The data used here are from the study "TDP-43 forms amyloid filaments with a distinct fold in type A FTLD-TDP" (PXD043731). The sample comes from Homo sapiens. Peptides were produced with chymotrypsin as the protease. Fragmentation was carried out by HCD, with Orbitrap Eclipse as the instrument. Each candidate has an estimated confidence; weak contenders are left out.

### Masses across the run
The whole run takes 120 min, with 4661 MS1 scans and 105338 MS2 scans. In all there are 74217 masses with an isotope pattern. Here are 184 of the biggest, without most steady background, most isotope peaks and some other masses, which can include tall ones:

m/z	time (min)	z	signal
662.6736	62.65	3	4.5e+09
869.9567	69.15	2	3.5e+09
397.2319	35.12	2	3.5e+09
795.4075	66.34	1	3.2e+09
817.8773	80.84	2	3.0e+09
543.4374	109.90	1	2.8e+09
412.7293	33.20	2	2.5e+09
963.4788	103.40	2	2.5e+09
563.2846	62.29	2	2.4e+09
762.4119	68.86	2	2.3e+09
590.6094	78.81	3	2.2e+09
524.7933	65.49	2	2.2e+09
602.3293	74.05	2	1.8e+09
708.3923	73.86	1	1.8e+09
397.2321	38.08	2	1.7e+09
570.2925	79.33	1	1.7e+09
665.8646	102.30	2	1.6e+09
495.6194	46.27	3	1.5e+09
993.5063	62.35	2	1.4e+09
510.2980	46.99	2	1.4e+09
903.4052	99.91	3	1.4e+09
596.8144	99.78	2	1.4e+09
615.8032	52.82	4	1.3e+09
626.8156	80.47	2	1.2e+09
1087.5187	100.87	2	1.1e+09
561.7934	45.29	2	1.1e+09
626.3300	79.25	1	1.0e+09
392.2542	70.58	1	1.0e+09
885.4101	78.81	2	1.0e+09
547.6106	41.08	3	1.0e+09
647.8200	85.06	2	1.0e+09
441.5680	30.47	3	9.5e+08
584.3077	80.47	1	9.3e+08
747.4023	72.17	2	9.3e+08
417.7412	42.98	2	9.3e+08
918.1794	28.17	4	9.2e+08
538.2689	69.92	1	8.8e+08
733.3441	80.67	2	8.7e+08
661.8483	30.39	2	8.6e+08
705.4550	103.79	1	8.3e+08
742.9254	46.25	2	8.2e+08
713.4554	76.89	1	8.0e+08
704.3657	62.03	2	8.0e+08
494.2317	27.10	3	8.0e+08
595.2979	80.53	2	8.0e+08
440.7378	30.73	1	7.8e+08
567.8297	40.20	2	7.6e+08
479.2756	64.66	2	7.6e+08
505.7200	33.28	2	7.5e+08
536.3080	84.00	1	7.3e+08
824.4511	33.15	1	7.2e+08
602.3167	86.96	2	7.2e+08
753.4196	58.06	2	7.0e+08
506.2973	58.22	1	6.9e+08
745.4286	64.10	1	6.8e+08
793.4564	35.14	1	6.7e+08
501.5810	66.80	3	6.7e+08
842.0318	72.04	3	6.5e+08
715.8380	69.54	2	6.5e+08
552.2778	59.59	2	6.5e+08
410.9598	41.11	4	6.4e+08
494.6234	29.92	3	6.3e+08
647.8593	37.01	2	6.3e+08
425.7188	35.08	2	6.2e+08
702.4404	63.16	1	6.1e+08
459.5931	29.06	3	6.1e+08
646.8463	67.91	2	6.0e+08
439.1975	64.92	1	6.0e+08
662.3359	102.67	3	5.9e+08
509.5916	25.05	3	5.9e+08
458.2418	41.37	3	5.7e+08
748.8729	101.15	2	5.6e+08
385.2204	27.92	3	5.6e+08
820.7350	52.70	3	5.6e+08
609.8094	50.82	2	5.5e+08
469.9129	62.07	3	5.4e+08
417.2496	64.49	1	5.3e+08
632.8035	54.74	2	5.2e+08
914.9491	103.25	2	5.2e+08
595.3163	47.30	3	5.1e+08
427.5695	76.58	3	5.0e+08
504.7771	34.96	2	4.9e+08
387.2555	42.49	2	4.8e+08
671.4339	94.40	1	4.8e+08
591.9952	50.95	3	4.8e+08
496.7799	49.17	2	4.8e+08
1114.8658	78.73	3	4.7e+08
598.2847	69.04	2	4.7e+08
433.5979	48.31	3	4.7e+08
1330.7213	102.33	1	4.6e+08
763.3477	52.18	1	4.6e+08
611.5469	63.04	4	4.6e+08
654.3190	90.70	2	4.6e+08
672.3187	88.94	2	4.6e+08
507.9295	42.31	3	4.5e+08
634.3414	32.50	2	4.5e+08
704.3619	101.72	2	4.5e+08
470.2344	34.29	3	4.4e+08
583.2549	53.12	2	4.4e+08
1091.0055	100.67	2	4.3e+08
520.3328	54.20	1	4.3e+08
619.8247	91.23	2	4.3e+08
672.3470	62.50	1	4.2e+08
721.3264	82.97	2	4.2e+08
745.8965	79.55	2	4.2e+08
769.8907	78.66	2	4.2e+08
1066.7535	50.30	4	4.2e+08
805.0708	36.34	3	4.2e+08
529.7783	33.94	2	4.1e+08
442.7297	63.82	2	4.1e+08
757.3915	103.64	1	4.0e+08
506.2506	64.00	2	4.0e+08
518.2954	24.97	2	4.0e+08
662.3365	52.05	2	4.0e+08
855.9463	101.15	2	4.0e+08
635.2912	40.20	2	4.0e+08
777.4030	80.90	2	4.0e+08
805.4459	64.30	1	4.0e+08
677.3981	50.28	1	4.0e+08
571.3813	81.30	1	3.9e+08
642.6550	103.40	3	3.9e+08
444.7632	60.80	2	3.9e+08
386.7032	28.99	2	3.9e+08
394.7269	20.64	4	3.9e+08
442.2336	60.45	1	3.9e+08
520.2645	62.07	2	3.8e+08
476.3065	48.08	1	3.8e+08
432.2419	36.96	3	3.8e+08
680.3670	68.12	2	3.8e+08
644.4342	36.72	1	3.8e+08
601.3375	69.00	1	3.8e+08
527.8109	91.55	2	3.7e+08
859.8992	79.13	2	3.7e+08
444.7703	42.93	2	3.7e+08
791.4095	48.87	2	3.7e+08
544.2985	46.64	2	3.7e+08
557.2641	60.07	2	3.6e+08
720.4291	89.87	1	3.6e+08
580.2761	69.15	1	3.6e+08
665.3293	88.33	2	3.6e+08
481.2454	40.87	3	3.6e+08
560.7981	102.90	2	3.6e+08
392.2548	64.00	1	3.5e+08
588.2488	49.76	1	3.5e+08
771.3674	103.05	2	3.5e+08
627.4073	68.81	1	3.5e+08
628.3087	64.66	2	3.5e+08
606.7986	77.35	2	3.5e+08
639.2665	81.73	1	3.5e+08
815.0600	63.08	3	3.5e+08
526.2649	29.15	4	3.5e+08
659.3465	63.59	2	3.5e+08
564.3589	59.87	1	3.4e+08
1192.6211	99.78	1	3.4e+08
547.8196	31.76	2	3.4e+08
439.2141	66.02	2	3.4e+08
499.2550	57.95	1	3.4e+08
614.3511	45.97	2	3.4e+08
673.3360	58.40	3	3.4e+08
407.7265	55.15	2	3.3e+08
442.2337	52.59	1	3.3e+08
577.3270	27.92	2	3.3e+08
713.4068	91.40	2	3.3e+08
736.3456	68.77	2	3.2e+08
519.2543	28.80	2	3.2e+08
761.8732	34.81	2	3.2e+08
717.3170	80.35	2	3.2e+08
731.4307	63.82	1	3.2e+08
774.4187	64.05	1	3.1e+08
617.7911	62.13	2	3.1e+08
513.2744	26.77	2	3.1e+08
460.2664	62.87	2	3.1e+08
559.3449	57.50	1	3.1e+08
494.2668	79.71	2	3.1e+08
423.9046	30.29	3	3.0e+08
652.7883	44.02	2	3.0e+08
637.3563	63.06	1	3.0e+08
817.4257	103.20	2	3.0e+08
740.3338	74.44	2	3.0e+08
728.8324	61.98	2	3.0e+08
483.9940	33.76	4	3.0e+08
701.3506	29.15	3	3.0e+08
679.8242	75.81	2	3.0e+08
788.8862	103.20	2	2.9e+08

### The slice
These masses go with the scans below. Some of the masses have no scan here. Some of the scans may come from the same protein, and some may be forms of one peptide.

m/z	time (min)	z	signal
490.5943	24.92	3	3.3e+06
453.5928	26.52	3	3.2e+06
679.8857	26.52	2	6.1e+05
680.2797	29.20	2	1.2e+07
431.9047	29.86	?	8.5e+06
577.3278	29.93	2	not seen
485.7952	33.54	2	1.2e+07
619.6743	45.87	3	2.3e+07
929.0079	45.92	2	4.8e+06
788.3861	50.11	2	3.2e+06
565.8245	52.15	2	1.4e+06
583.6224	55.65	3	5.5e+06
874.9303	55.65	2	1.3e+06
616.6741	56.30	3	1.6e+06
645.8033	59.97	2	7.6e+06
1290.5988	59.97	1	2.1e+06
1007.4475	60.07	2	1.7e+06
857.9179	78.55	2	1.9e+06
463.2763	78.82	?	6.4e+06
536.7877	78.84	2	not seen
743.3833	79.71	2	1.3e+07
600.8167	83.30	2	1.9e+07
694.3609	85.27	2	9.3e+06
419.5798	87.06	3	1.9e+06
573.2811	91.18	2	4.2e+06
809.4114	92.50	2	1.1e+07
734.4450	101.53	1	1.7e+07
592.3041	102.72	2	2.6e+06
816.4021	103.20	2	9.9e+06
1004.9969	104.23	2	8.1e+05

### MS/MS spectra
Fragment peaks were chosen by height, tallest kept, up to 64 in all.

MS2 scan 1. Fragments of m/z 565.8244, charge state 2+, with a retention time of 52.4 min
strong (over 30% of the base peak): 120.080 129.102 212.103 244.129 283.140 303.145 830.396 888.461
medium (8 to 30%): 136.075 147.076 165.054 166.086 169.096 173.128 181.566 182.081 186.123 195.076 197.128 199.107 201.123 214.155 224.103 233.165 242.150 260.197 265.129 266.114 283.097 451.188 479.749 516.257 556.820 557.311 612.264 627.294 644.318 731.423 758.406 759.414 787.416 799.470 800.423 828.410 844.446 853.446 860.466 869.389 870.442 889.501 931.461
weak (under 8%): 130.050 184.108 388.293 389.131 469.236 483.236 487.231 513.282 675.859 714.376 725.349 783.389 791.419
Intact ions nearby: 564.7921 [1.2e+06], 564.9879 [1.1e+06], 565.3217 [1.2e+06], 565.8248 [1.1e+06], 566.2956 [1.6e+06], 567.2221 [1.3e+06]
Labelled peaks: 260.197 y2 | 388.293 y3 | 889.501 y8 | 242.150 b2 | 612.264 b6-18 | 725.349 b7-18 | 853.446 b8-18 | 214.155 a2 | 556.820 parent-18^2 | 557.311 parent-17^2
Sequence: QLSADDLKKL
Reliability: strong
Alternative assignments: none close
From: 2',3'-cyclic-nucleotide 3'-phosphodiesterase (CNP, P09543)

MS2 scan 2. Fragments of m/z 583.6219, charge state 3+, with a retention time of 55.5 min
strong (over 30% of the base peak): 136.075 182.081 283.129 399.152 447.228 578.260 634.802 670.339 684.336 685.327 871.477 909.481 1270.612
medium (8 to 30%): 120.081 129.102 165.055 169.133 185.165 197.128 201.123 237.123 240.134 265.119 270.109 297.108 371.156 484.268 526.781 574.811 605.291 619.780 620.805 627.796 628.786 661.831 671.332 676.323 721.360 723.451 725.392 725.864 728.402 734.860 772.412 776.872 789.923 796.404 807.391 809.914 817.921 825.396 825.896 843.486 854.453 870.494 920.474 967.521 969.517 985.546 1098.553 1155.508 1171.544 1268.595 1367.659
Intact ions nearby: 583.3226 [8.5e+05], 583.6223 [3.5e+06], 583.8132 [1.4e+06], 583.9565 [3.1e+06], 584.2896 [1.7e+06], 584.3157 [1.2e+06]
Labelled peaks: 182.081 y1 | 283.129 y2 | 776.872 y13^2 | 825.396 y14^2 | 197.128 b2 | 627.796 b11^2 | 1367.659 b12 | 684.336 b12^2 | 265.119 y2-18 | 169.133 a2 | 270.109 internal-PGD | 399.152 internal-PGDE | 136.075 immonium Y | 825.896 y14^2 isotope
Sequence: VPGDEPREKMDLVTY
Reliability: strong
Alternative assignments: none close
From: 2',3'-cyclic-nucleotide 3'-phosphodiesterase (CNP, P09543)

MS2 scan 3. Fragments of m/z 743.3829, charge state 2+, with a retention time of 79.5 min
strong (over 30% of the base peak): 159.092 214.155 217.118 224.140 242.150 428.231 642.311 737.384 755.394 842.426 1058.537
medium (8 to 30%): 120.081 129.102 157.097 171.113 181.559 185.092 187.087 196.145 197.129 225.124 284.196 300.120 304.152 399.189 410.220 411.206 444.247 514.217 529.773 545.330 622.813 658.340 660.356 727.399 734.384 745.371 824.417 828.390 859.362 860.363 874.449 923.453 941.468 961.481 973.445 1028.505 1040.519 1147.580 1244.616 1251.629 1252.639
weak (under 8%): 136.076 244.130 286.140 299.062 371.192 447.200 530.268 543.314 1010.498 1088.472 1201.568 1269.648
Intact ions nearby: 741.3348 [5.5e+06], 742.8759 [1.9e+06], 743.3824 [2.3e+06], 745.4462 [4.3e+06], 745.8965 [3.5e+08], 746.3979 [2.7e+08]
Labelled peaks: 217.118 y2 | 304.152 y3 | 545.330 y5 | 660.356 y6 | 874.449 y8 | 961.481 y9 | 1058.537 y10 | 529.773 y10^2 | 1244.616 y11 | 622.813 y11^2 | 242.150 b2 | 428.231 b3 | 1269.648 b11 | 286.140 y3-18 | 1040.519 y10-18 | 224.140 b2-18 | 225.124 b2-17 | 410.220 b3-18 | 411.206 b3-17 | 1251.629 b11-18 | 214.155 a2 | 734.384 parent-18^2 | 157.097 internal-PS-28 | 185.092 internal-PS | 244.130 internal-DK | 300.120 internal-PSD | 399.189 internal-PSDV | 444.247 internal-DKLS | 514.217 internal-PSDVD | 642.311 internal-PSDVDK | 159.092 immonium W | 1252.639 b11-18 isotope
Sequence: QLWPSDVDKLSPT
Reliability: very strong
Alternative assignments: none close
From: 2',3'-cyclic-nucleotide 3'-phosphodiesterase (CNP, P09543)

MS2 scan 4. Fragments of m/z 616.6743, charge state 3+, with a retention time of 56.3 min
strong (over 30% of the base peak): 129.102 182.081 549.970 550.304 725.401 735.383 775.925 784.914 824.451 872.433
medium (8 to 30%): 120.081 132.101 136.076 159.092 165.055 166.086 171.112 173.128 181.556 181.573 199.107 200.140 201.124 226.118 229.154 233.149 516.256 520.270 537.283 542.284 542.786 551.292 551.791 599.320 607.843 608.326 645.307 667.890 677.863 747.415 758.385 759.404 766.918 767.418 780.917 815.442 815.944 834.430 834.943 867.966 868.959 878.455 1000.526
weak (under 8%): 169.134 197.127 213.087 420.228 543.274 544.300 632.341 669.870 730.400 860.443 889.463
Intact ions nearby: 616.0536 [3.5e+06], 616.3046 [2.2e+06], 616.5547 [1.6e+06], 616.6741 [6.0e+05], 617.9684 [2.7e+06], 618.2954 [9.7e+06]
Labelled peaks: 132.101 y1 | 233.149 y2 | 667.890 y12^2 | 725.401 y13^2 | 775.925 y14^2 | 824.451 y15^2 | 549.970 y15^3 | 867.966 y16^2 | 201.124 b2 | 766.918 y14-18^2 | 767.418 y14-17^2 | 815.442 y15-18^2 | 815.944 y15-17^2 | 173.128 a2 | 550.304 y15^3 isotope
Sequence: LSPTDNLPRGSRAHITL
Reliability: strong
Alternative assignments: none close
From: 2',3'-cyclic-nucleotide 3'-phosphodiesterase (CNP, P09543)

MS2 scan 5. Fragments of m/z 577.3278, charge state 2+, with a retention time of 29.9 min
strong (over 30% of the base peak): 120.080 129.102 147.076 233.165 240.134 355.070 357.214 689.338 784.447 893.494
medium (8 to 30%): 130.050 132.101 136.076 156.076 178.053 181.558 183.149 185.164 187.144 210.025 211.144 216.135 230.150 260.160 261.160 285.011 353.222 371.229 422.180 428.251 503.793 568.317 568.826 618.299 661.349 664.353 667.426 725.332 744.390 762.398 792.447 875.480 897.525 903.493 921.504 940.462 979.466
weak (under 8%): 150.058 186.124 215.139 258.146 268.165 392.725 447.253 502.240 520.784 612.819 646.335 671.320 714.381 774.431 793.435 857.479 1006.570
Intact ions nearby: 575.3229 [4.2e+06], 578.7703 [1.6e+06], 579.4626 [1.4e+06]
Labelled peaks: 132.101 y1 | 664.353 y6 | 893.494 y8 | 447.253 y8^2 | 1006.570 y9 | 503.793 y9^2 | 261.160 b2 | 353.222 b6^2 | 792.447 b7 | 921.504 b8 | 215.139 y2-18 | 646.335 y6-18 | 774.431 y7-18 | 875.480 y8-18 | 903.493 b8-18 | 233.165 a2 | 568.317 parent-18^2 | 120.080 immonium F
Sequence: FLTKKSSETL
Reliability: very strong
Alternative assignments: none close
From: 2',3'-cyclic-nucleotide 3'-phosphodiesterase (CNP, P09543)

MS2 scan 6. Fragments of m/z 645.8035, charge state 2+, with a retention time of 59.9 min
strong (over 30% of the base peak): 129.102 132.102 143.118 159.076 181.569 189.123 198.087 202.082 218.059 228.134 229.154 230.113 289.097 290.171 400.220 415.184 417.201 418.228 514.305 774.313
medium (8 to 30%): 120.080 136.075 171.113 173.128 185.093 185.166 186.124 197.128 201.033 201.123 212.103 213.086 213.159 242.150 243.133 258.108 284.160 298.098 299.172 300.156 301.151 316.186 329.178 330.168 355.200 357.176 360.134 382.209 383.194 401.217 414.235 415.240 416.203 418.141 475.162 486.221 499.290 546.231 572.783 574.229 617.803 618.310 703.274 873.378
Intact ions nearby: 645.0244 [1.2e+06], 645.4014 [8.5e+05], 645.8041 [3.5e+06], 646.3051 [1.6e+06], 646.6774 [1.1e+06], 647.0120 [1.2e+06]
Labelled peaks: 132.102 y1 | 189.123 y2 | 290.171 y3 | 418.228 y4 | 218.059 b2 | 289.097 b3 | 360.134 b4 | 475.162 b5 | 574.229 b6 | 703.274 b7 | 774.313 b8 | 873.378 b9 | 171.113 y2-18 | 400.220 y4-18 | 499.290 y5-18 | 546.231 a6 | 258.108 internal-AAD | 299.172 internal-AVQ | 300.156 internal-VEA | 357.176 internal-AADV | 415.184 internal-ADVE | 418.141 internal-C(+57.02)AAD
Sequence: GC(+57.02)AADVEAVQTGL
Reliability: very strong
Alternative assignments: none close
From: 2',3'-cyclic-nucleotide 3'-phosphodiesterase (CNP, P09543)

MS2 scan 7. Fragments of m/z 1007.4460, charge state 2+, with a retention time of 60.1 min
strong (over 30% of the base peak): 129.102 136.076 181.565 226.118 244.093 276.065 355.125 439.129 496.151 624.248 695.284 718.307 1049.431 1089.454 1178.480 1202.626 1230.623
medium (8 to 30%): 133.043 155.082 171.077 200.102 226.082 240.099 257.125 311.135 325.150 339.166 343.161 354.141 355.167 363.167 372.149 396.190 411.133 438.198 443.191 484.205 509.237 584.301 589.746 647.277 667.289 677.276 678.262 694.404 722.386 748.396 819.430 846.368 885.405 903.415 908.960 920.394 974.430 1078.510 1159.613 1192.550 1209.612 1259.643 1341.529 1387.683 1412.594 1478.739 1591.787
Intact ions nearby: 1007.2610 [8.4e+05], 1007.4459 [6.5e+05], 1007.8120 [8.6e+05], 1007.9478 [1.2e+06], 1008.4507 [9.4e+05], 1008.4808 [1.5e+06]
Labelled peaks: 276.065 b2 | 439.129 b3 | 496.151 b4 | 624.248 b5 | 695.284 b6 | 920.394 b9 | 1049.431 b10 | 1178.480 b11 | 589.746 b11^2 | 1341.529 b12 | 1412.594 b13 | 584.301 y5-18 | 677.276 b6-18 | 678.262 b6-17 | 133.043 a1 | 411.133 a3 | 667.289 a6 | 226.118 internal-APG | 343.161 internal-QDV | 363.167 internal-YAQ | 443.191 internal-AQQD | 484.205 internal-PGAEE | 136.076 immonium Y
Sequence: C(+57.02)DYGKAPGAEEYAQQDVL
Reliability: very strong
Alternative assignments: none close
From: 2',3'-cyclic-nucleotide 3'-phosphodiesterase (CNP, P09543)

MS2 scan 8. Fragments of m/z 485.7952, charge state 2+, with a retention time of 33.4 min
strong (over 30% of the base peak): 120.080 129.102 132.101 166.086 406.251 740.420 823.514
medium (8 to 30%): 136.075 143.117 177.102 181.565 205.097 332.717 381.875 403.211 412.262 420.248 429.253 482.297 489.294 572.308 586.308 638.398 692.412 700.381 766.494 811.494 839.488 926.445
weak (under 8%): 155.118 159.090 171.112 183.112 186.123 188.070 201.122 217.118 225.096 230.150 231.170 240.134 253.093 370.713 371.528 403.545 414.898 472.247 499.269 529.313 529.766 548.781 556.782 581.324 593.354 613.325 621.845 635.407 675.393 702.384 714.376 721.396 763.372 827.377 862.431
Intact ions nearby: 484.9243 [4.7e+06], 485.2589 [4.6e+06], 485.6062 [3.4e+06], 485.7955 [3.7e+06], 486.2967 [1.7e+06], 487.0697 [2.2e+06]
Labelled peaks: 132.101 y1 | 231.170 y2 | 482.297 y5 | 638.398 y6 | 766.494 y7 | 823.514 y8 | 412.262 y8^2 | 205.097 b2 | 489.294 b4 | 740.420 b7 | 370.713 b7^2 | 839.488 b8 | 420.248 b8^2 | 177.102 a2 | 811.494 a8 | 120.080 immonium F
Sequence: FGKRPPGVL
Reliability: very strong
Alternative assignments: none close
From: 2',3'-cyclic-nucleotide 3'-phosphodiesterase (CNP, P09543)

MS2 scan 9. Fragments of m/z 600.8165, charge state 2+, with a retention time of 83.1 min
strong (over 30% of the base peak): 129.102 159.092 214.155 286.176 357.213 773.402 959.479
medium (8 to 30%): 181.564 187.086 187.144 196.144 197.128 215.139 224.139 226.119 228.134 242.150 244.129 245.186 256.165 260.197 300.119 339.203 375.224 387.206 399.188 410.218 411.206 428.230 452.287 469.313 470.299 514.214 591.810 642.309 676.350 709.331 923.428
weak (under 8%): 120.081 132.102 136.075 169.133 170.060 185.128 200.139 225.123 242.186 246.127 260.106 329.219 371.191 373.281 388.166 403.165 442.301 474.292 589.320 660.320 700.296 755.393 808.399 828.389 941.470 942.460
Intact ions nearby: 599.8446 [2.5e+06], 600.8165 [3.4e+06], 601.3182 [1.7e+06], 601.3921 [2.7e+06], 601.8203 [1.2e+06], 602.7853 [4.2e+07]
Against scan 3, this peptide measures about 285.13 Da lighter. Recurring here: that scan's b2 and b3. Shifted by that mass: scan 3's y5 to 260.197 (y2 here), y6 to 375.224 (y3 here), y8 to 589.320 (y5 here), y9 to 676.350 (y6 here), y10 to 773.402 (y7 here).
Labelled peaks: 132.102 y1 | 260.197 y2 | 375.224 y3 | 474.292 y4 | 589.320 y5 | 676.350 y6 | 773.402 y7 | 387.206 y7^2 | 959.479 y8 | 242.150 b2 | 428.230 b3 | 242.186 y2-18 | 357.213 y3-18 | 755.393 y7-18 | 941.470 y8-18 | 942.460 y8-17 | 224.139 b2-18 | 225.123 b2-17 | 410.218 b3-18 | 411.206 b3-17 | 709.331 b6-18 | 808.399 b7-18 | 923.428 b8-18 | 214.155 a2 | 591.810 parent-18^2 | 244.129 internal-DK | 300.119 internal-PSD | 399.188 internal-PSDV | 514.214 internal-PSDVD | 642.309 internal-PSDVDK | 159.092 immonium W
Sequence: QLWPSDVDKL
Reliability: very strong
Alternative assignments: none close
From: 2',3'-cyclic-nucleotide 3'-phosphodiesterase (CNP, P09543)

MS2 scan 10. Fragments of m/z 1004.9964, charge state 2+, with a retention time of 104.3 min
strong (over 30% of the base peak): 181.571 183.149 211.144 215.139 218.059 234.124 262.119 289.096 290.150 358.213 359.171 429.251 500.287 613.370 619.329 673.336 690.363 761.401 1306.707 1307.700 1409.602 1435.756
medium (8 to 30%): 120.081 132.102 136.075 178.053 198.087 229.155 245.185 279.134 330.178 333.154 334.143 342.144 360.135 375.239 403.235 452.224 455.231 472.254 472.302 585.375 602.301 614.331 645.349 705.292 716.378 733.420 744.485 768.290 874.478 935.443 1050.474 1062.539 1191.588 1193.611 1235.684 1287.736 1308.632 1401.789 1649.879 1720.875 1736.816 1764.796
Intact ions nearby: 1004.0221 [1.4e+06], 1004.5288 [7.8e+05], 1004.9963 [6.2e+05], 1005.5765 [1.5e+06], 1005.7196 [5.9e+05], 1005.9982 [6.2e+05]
Compared with scan 6, this peptide measures about 718.39 Da heavier. Shared peaks include scan 6's b2, b3, b4 and y1.
Labelled peaks: 132.102 y1 | 245.185 y2 | 1235.684 y11 | 1306.707 y12 | 1435.756 y13 | 1649.879 y15 | 1720.875 y16 | 218.059 b2 | 289.096 b3 | 360.135 b4 | 1409.602 b14 | 1764.796 b17 | 1736.816 a17 | 1307.700 y12 isotope
Sequence: GC(+57.02)AADVEAVQTGLDLLEIL, carrying a sodium ion in place of a proton (+21.982 Da) at an undetermined site
Reliability: strong
Alternative assignments: none close
From: 2',3'-cyclic-nucleotide 3'-phosphodiesterase (CNP, P09543)

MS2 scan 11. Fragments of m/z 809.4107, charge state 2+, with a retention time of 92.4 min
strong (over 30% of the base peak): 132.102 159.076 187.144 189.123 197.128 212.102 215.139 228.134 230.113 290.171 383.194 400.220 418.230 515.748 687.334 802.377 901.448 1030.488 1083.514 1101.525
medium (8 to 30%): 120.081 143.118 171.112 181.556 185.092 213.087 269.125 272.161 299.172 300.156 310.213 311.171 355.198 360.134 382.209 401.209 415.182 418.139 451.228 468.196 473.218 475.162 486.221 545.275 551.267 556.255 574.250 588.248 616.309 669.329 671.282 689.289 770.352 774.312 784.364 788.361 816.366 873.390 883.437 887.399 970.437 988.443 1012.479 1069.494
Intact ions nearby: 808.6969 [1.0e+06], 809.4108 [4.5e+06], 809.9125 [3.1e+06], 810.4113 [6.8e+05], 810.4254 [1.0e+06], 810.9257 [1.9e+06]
Against scan 6, the neutral mass is about 327.21 Da heavier. The peaks in common include scan 6's y1, y2, y3 and y4. Moved by the same mass: scan 6's b2 to 545.275 (b5 here), b3 to 616.309 (b6 here), b5 to 802.377 (b8 here), b6 to 901.448 (b9 here), b7 to 1030.488 (b10 here).
Labelled peaks: 132.102 y1 | 189.123 y2 | 290.171 y3 | 418.230 y4 | 215.139 b2 | 545.275 b5 | 616.309 b6 | 802.377 b8 | 901.448 b9 | 1030.488 b10 | 1101.525 b11 | 171.112 y2-18 | 272.161 y3-18 | 400.220 y4-18 | 197.128 b2-18 | 310.213 b3-18 | 784.364 b8-18 | 883.437 b9-18 | 1012.479 b10-18 | 1083.514 b11-18 | 187.144 a2 | 159.076 internal-TG | 212.102 internal-QT-18 | 228.134 internal-VQ | 230.113 internal-QT | 299.172 internal-AVQ | 300.156 internal-VEA | 360.134 internal-GC(+57.02)AA | 415.182 internal-ADVE | 418.139 internal-C(+57.02)AAD
Sequence: ITLGC(+57.02)AADVEAVQTGL
Reliability: very strong
Alternative assignments: none close
From: 2',3'-cyclic-nucleotide 3'-phosphodiesterase (CNP, P09543)

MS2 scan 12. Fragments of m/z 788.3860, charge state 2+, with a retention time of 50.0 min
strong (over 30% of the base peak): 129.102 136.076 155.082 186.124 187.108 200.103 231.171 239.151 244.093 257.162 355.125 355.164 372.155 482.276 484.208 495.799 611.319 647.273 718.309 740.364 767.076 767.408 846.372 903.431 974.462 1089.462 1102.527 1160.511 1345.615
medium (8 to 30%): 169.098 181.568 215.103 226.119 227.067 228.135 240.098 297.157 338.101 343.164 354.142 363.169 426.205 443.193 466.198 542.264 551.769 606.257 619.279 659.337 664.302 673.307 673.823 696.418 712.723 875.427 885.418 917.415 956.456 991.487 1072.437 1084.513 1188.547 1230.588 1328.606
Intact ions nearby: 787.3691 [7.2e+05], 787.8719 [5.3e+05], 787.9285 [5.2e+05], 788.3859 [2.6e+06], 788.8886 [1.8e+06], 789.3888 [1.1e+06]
Compared with scan 7, this peptide measures about 438.12 Da lighter. Shifted by that mass: scan 7's b5 to 186.124 (b2 here), b6 to 257.162 (b3 here), b9 to 482.276 (b6 here), b10 to 611.319 (b7 here), b11 to 740.364 (b8 here).
Labelled peaks: 231.171 y2 | 186.124 b2 | 257.162 b3 | 482.276 b6 | 611.319 b7 | 740.364 b8 | 903.431 b9 | 974.462 b10 | 1102.527 b11 | 551.769 b11^2 | 1230.588 b12 | 1345.615 b13 | 673.307 b13^2 | 169.098 b2-17 | 239.151 b3-18 | 297.157 b7-18^2 | 885.418 b9-18 | 956.456 b10-18 | 1084.513 b11-18 | 1328.606 b13-17 | 664.302 b13-18^2 | 875.427 a9 | 226.119 internal-APG | 343.164 internal-QDV | 355.164 internal-PGAE | 363.169 internal-YAQ | 372.155 internal-QQD | 443.193 internal-AQQD | 484.208 internal-PGAEE | 647.273 internal-PGAEEY | 136.076 immonium Y
Sequence: GKAPGAEEYAQQDVL
Reliability: very strong
Alternative assignments: none close
From: 2',3'-cyclic-nucleotide 3'-phosphodiesterase (CNP, P09543)

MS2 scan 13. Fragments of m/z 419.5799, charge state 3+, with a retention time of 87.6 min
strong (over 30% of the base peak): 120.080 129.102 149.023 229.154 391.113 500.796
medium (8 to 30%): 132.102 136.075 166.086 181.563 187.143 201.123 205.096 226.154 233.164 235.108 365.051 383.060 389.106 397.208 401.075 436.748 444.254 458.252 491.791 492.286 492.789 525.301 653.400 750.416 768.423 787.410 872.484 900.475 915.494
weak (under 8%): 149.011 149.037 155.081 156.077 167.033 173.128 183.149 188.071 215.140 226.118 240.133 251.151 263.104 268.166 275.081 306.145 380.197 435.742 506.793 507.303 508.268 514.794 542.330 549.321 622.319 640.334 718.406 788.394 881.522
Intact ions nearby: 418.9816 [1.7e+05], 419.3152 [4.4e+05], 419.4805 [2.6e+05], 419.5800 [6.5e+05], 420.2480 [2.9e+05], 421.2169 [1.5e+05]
Labelled peaks: 132.102 y1 | 229.154 y2 | 226.154 b2 | 525.301 b5 | 653.400 b6 | 768.423 b7 | 915.494 b8 | 458.252 b8^2 | 514.794 b9^2 | 750.416 b7-18 | 268.166 internal-PGL | 397.208 internal-PGLE | 640.334 internal-PGLEKD | 120.080 immonium F
Sequence: KPGLEKDFLPL
Reliability: very strong
Alternative assignments: none close
From: 2',3'-cyclic-nucleotide 3'-phosphodiesterase (CNP, P09543)

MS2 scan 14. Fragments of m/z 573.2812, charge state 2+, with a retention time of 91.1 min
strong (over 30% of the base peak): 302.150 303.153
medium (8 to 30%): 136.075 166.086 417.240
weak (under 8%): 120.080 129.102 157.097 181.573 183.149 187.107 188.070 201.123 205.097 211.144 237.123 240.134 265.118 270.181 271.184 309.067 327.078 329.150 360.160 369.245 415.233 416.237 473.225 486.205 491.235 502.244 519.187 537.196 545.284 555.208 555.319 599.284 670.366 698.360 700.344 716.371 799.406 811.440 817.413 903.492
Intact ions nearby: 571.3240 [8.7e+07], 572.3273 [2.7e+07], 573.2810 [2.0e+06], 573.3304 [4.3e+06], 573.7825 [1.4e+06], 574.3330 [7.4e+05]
Labelled peaks: 166.086 y1 | 329.150 y2 | 716.371 b6 | 817.413 b7 | 240.134 b2-18 | 486.205 b4-18 | 599.284 b5-18 | 698.360 b6-18 | 799.406 b7-18 | 120.080 immonium F | 136.075 immonium Y
Sequence: EKMDLVTYF
Reliability: moderate
Alternative assignments: none close
From: 2',3'-cyclic-nucleotide 3'-phosphodiesterase (CNP, P09543), if the peptide is right

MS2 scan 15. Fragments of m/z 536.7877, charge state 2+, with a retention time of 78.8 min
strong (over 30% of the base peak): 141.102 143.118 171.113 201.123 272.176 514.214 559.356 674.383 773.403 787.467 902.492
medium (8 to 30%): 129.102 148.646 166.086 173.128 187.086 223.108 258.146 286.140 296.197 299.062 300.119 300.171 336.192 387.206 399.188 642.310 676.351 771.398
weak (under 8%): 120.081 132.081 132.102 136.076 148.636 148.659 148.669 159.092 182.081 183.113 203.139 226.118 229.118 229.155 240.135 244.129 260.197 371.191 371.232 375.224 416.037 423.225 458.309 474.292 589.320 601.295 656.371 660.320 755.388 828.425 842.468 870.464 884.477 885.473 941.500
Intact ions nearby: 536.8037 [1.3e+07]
Compared with scan 9, this peptide measures about 128.06 Da lighter. The peaks in common include scan 9's y1, y2, y3, y4, y5, y6, y7 and y7^2. Moved by the same mass: scan 9's b3 to 300.171 (b2 here).
Labelled peaks: 132.102 y1 | 260.197 y2 | 375.224 y3 | 474.292 y4 | 589.320 y5 | 676.351 y6 | 773.403 y7 | 387.206 y7^2 | 300.171 b2 | 755.388 y7-18 | 272.176 a2 | 300.119 internal-PSD | 399.188 internal-PSDV | 514.214 internal-PSDVD | 642.310 internal-PSDVDK | 159.092 immonium W
Sequence: LWPSDVDKL
Reliability: very strong
Alternative assignments: none close
From: 2',3'-cyclic-nucleotide 3'-phosphodiesterase (CNP, P09543)

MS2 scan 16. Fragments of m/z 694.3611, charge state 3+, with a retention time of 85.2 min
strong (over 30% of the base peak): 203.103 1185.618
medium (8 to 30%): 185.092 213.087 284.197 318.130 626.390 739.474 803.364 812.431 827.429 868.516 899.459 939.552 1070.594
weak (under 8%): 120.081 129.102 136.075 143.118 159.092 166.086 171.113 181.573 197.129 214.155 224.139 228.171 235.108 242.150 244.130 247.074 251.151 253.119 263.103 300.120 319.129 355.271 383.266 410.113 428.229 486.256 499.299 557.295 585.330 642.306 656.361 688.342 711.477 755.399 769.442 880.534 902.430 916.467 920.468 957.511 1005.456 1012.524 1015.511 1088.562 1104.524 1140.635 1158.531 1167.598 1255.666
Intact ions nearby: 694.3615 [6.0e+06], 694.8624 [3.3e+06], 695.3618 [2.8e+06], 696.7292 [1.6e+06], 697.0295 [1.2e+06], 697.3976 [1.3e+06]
Against scan 3, this peptide measures about 595.31 Da heavier. The peaks in common include scan 3's b2 and b3. Moved by the same mass, divided by the ion's charge: that scan's y2 to 812.431 (y7 here), y3 to 899.459 (y8 here), y5 to 1140.635 (y10 here), y6 to 1255.666 (y11 here), y10^2 to 827.429 (y15^2 here).
Labelled peaks: 499.299 y4 | 812.431 y7 | 899.459 y8 | 1140.635 y10 | 1255.666 y11 | 827.429 y15^2 | 920.468 y16^2 | 242.150 b2 | 428.229 b3 | 224.139 b2-18 | 214.155 a2 | 159.092 immonium W
Sequence: QLWPSDVDKLSPTDNLPR
Reliability: strong
Alternative assignments: none close
From: 2',3'-cyclic-nucleotide 3'-phosphodiesterase (CNP, P09543)

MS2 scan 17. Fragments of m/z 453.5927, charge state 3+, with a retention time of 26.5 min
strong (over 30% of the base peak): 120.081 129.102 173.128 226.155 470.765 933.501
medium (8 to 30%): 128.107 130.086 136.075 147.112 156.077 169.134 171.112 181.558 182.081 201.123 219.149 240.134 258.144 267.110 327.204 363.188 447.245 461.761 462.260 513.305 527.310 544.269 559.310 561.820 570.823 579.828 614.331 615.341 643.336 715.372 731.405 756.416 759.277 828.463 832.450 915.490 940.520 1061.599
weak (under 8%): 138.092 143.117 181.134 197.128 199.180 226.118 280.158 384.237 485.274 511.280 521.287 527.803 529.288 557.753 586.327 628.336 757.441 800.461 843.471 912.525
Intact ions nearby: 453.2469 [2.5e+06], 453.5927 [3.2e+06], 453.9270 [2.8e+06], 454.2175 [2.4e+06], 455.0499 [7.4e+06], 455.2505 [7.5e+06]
Labelled peaks: 447.245 y4 | 731.405 y7 | 832.450 y8 | 933.501 y9 | 1061.599 y10 | 579.828 y11^2 | 201.123 b2 | 912.525 b9 | 570.823 b11^2 | 915.490 y9-18 | 561.820 b11-18^2 | 173.128 a2 | 327.204 internal-TPK | 384.237 internal-GARV | 485.274 internal-PKTTG
Sequence: VTPKTTGARVELS
Reliability: very strong
Alternative assignments: none close
From: 2',3'-cyclic-nucleotide 3'-phosphodiesterase (CNP, P09543)

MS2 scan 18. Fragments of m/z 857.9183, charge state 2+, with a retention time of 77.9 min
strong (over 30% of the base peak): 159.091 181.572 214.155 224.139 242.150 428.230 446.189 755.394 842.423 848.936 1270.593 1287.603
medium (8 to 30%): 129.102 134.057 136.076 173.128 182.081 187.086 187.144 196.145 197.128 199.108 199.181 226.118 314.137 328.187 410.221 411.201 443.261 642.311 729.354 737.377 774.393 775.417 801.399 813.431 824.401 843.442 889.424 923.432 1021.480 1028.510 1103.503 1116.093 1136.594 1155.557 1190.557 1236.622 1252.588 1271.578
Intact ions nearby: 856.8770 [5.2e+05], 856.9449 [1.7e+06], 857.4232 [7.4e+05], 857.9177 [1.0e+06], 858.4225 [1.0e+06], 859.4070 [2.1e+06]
Compared with scan 3, this peptide measures about 229.07 Da heavier. Shared peaks include that scan's b2 and b3. Moved by the same mass: that scan's y2 to 446.189 (y4 here), y5 to 774.393 (y7 here), y6 to 889.424 (y8 here), y8 to 1103.503 (y10 here), y9 to 1190.557 (y11 here).
Labelled peaks: 446.189 y4 | 774.393 y7 | 889.424 y8 | 1103.503 y10 | 1190.557 y11 | 1287.603 y12 | 242.150 b2 | 428.230 b3 | 1270.593 y12-17 | 224.139 b2-18 | 410.221 b3-18 | 411.201 b3-17 | 923.432 b8-18 | 214.155 a2 | 199.108 internal-PT | 314.137 internal-PTD | 642.311 internal-PSDVDK | 159.091 immonium W
Sequence: QLWPSDVDKLSPTDN
Reliability: very strong
Alternative assignments: none close
From: 2',3'-cyclic-nucleotide 3'-phosphodiesterase (CNP, P09543)

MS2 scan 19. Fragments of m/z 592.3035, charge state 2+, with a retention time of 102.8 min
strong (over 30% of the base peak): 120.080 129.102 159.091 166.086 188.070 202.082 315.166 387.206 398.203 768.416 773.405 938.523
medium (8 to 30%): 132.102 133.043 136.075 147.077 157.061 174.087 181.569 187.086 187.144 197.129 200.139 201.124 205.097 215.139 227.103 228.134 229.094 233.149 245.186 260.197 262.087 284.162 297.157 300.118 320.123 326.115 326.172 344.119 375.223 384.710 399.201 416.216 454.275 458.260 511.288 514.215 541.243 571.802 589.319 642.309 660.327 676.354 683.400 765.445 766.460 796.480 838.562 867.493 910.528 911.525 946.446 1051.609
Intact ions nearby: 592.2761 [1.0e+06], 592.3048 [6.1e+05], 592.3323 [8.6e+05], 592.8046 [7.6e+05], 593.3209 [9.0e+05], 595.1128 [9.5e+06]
Compared with scan 9, this peptide measures about 17.03 Da lighter. Shared peaks include that scan's y1, y2, y3, y5, y6, y7 and y7^2.
Labelled peaks: 132.102 y1 | 260.197 y2 | 375.223 y3 | 589.319 y5 | 676.354 y6 | 773.405 y7 | 387.206 y7^2 | 197.129 a2 | 300.118 internal-PSD | 514.215 internal-PSDVD | 642.309 internal-PSDVDK | 159.091 immonium W
Sequence: (-17.03)-QLWPSDVDKL
Reliability: very strong
Alternative assignments: none close
From: 2',3'-cyclic-nucleotide 3'-phosphodiesterase (CNP, P09543)

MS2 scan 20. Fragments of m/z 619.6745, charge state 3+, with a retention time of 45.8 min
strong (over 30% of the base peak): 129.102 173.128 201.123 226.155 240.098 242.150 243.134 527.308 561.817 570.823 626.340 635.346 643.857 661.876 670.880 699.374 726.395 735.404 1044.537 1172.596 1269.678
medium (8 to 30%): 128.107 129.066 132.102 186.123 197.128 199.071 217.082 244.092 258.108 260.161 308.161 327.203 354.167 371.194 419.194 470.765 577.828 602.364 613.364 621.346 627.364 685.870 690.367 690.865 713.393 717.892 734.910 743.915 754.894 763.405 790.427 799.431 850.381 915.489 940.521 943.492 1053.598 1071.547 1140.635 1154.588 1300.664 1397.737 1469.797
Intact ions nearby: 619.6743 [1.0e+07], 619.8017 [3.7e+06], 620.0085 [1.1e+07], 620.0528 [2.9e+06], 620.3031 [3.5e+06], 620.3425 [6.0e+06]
Labelled peaks: 132.102 y1 | 260.161 y2 | 201.123 b2 | 1140.635 b11 | 570.823 b11^2 | 627.364 b12^2 | 670.880 b13^2 | 1469.797 b14 | 735.404 b14^2 | 799.431 b15^2 | 242.150 y2-18 | 243.134 y2-17 | 371.194 y3-17 | 699.374 y6-18 | 561.817 b11-18^2 | 661.876 b13-18^2 | 726.395 b14-18^2 | 790.427 b15-18^2 | 173.128 a2 | 327.203 internal-TPK
Sequence: VTPKTTGARVELSEQQL
Reliability: strong
Alternative assignments: none close
From: 2',3'-cyclic-nucleotide 3'-phosphodiesterase (CNP, P09543)

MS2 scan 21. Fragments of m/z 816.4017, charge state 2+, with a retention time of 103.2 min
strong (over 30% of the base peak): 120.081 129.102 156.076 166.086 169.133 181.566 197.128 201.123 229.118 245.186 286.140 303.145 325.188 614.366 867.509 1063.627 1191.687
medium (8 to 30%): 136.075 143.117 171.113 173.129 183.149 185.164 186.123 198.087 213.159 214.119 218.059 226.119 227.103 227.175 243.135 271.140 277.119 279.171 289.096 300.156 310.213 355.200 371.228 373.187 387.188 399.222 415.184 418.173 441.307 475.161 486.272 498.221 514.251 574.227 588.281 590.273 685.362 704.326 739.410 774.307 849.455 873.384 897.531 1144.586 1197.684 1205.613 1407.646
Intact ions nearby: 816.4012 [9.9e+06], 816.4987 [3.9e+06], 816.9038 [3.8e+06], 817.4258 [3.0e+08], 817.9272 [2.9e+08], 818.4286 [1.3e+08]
Against scan 6, this peptide measures about 341.20 Da heavier. The peaks in common include that scan's b2, b3, b5, b6, b8 and b9.
Labelled peaks: 245.186 y2 | 218.059 b2 | 289.096 b3 | 475.161 b5 | 574.227 b6 | 774.307 b8 | 873.384 b9 | 227.175 y2-18
Sequence: GC(+57.02)AADVEAVQTGLDLL
Reliability: strong
Alternative assignments: none close
From: 2',3'-cyclic-nucleotide 3'-phosphodiesterase (CNP, P09543)

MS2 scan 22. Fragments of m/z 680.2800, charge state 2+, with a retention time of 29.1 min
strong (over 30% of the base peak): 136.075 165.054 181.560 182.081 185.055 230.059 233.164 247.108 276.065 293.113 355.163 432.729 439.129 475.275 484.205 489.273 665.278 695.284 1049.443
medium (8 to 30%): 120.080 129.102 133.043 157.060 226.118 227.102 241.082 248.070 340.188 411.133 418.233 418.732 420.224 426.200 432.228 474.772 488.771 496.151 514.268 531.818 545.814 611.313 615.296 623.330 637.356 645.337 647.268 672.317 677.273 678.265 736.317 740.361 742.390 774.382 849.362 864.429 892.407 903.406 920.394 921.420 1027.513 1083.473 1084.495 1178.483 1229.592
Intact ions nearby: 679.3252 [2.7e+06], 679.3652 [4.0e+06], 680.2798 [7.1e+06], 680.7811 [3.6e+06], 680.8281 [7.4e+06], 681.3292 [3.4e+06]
Relative to scan 7, the neutral mass is about 654.33 Da lighter. The peaks in common include scan 7's b2, b3, b4, b6, b9, b10 and b11.
Labelled peaks: 182.081 y1 | 665.278 y6 | 736.317 y7 | 1084.495 y10 | 276.065 b2 | 439.129 b3 | 496.151 b4 | 695.284 b6 | 849.362 b8 | 920.394 b9 | 1049.443 b10 | 1178.483 b11 | 293.113 y2-18 | 647.268 y6-18 | 677.273 b6-18 | 678.265 b6-17 | 133.043 a1 | 248.070 a2 | 411.133 a3 | 226.118 internal-APG | 355.163 internal-PGAE | 420.224 internal-YGKA | 484.205 internal-PGAEE | 136.075 immonium Y
Sequence: C(+57.02)DYGKAPGAEEY
Reliability: very strong
Alternative assignments: none close
From: 2',3'-cyclic-nucleotide 3'-phosphodiesterase (CNP, P09543)

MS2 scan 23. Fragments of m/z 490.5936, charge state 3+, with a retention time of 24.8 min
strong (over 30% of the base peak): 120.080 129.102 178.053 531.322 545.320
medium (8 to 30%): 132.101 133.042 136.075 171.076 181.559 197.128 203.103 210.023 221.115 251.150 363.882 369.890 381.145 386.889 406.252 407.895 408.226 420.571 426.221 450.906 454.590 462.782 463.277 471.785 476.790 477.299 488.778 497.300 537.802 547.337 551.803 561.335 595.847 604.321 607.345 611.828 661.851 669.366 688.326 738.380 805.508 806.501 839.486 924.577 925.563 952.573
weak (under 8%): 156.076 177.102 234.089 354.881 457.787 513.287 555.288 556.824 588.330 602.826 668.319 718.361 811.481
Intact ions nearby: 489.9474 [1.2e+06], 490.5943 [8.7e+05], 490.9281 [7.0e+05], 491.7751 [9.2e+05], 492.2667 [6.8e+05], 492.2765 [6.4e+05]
Labelled peaks: 221.115 y2 | 381.145 y3 | 661.851 y12^2 | 839.486 b8 | 952.573 b9 | 476.790 b9^2 | 545.320 b10^2 | 203.103 y2-18 | 177.102 a2 | 924.577 a9 | 120.080 immonium F | 133.042 immonium C(cam)
Sequence: FGKRPPGVLHC(+57.02)TT
Reliability: strong
Alternative assignments: none close
From: 2',3'-cyclic-nucleotide 3'-phosphodiesterase (CNP, P09543)

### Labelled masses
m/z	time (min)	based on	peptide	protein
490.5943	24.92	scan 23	FGKRPPGVLHC(+57.02)TT	CNP
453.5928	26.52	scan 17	VTPKTTGARVELS	CNP
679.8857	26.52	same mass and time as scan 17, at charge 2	VTPKTTGARVELS	CNP
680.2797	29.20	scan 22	C(+57.02)DYGKAPGAEEY	CNP
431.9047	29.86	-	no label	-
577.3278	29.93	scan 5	FLTKKSSETL	CNP
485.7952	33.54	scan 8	FGKRPPGVL	CNP
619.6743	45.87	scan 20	VTPKTTGARVELSEQQL	CNP
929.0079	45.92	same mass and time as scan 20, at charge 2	VTPKTTGARVELSEQQL	CNP
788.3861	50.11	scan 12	GKAPGAEEYAQQDVL	CNP
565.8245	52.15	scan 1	QLSADDLKKL	CNP
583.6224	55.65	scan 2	VPGDEPREKMDLVTY	CNP
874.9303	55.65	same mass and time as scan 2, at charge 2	VPGDEPREKMDLVTY	CNP
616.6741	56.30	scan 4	LSPTDNLPRGSRAHITL	CNP
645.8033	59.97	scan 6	GC(+57.02)AADVEAVQTGL	CNP
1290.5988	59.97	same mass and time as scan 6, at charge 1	GC(+57.02)AADVEAVQTGL	CNP
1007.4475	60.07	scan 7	C(+57.02)DYGKAPGAEEYAQQDVL	CNP
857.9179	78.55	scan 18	QLWPSDVDKLSPTDN	CNP
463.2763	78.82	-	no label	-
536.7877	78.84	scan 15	LWPSDVDKL	CNP
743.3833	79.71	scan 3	QLWPSDVDKLSPT	CNP
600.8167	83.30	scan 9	QLWPSDVDKL	CNP
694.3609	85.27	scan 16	QLWPSDVDKLSPTDNLPR	CNP
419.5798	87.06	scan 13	KPGLEKDFLPL	CNP
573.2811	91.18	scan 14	EKMDLVTYF (uncertain)	CNP, if the peptide is right
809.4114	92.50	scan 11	ITLGC(+57.02)AADVEAVQTGL	CNP
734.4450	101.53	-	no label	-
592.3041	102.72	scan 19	(-17.03)-QLWPSDVDKL	CNP
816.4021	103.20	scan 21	GC(+57.02)AADVEAVQTGLDLL	CNP
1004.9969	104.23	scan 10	GC(+57.02)AADVEAVQTGLDLLEIL plus a sodium ion in place of a proton (+21.982 Da), site not determined	CNP

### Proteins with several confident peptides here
- Scans 1, 2, 3, 4, 5, 6, 7, 8, 9, 10, 11, 12, 13, 15, 16, 17, 18, 19, 20, 21, 22 and 23: 21 peptides of 2',3'-cyclic-nucleotide 3'-phosphodiesterase (CNP, P09543). These scans cover residues 168-188, 193-202, 227-254, 257-274 and 291-352 of its 421 residues. Scan 14 may belong here too.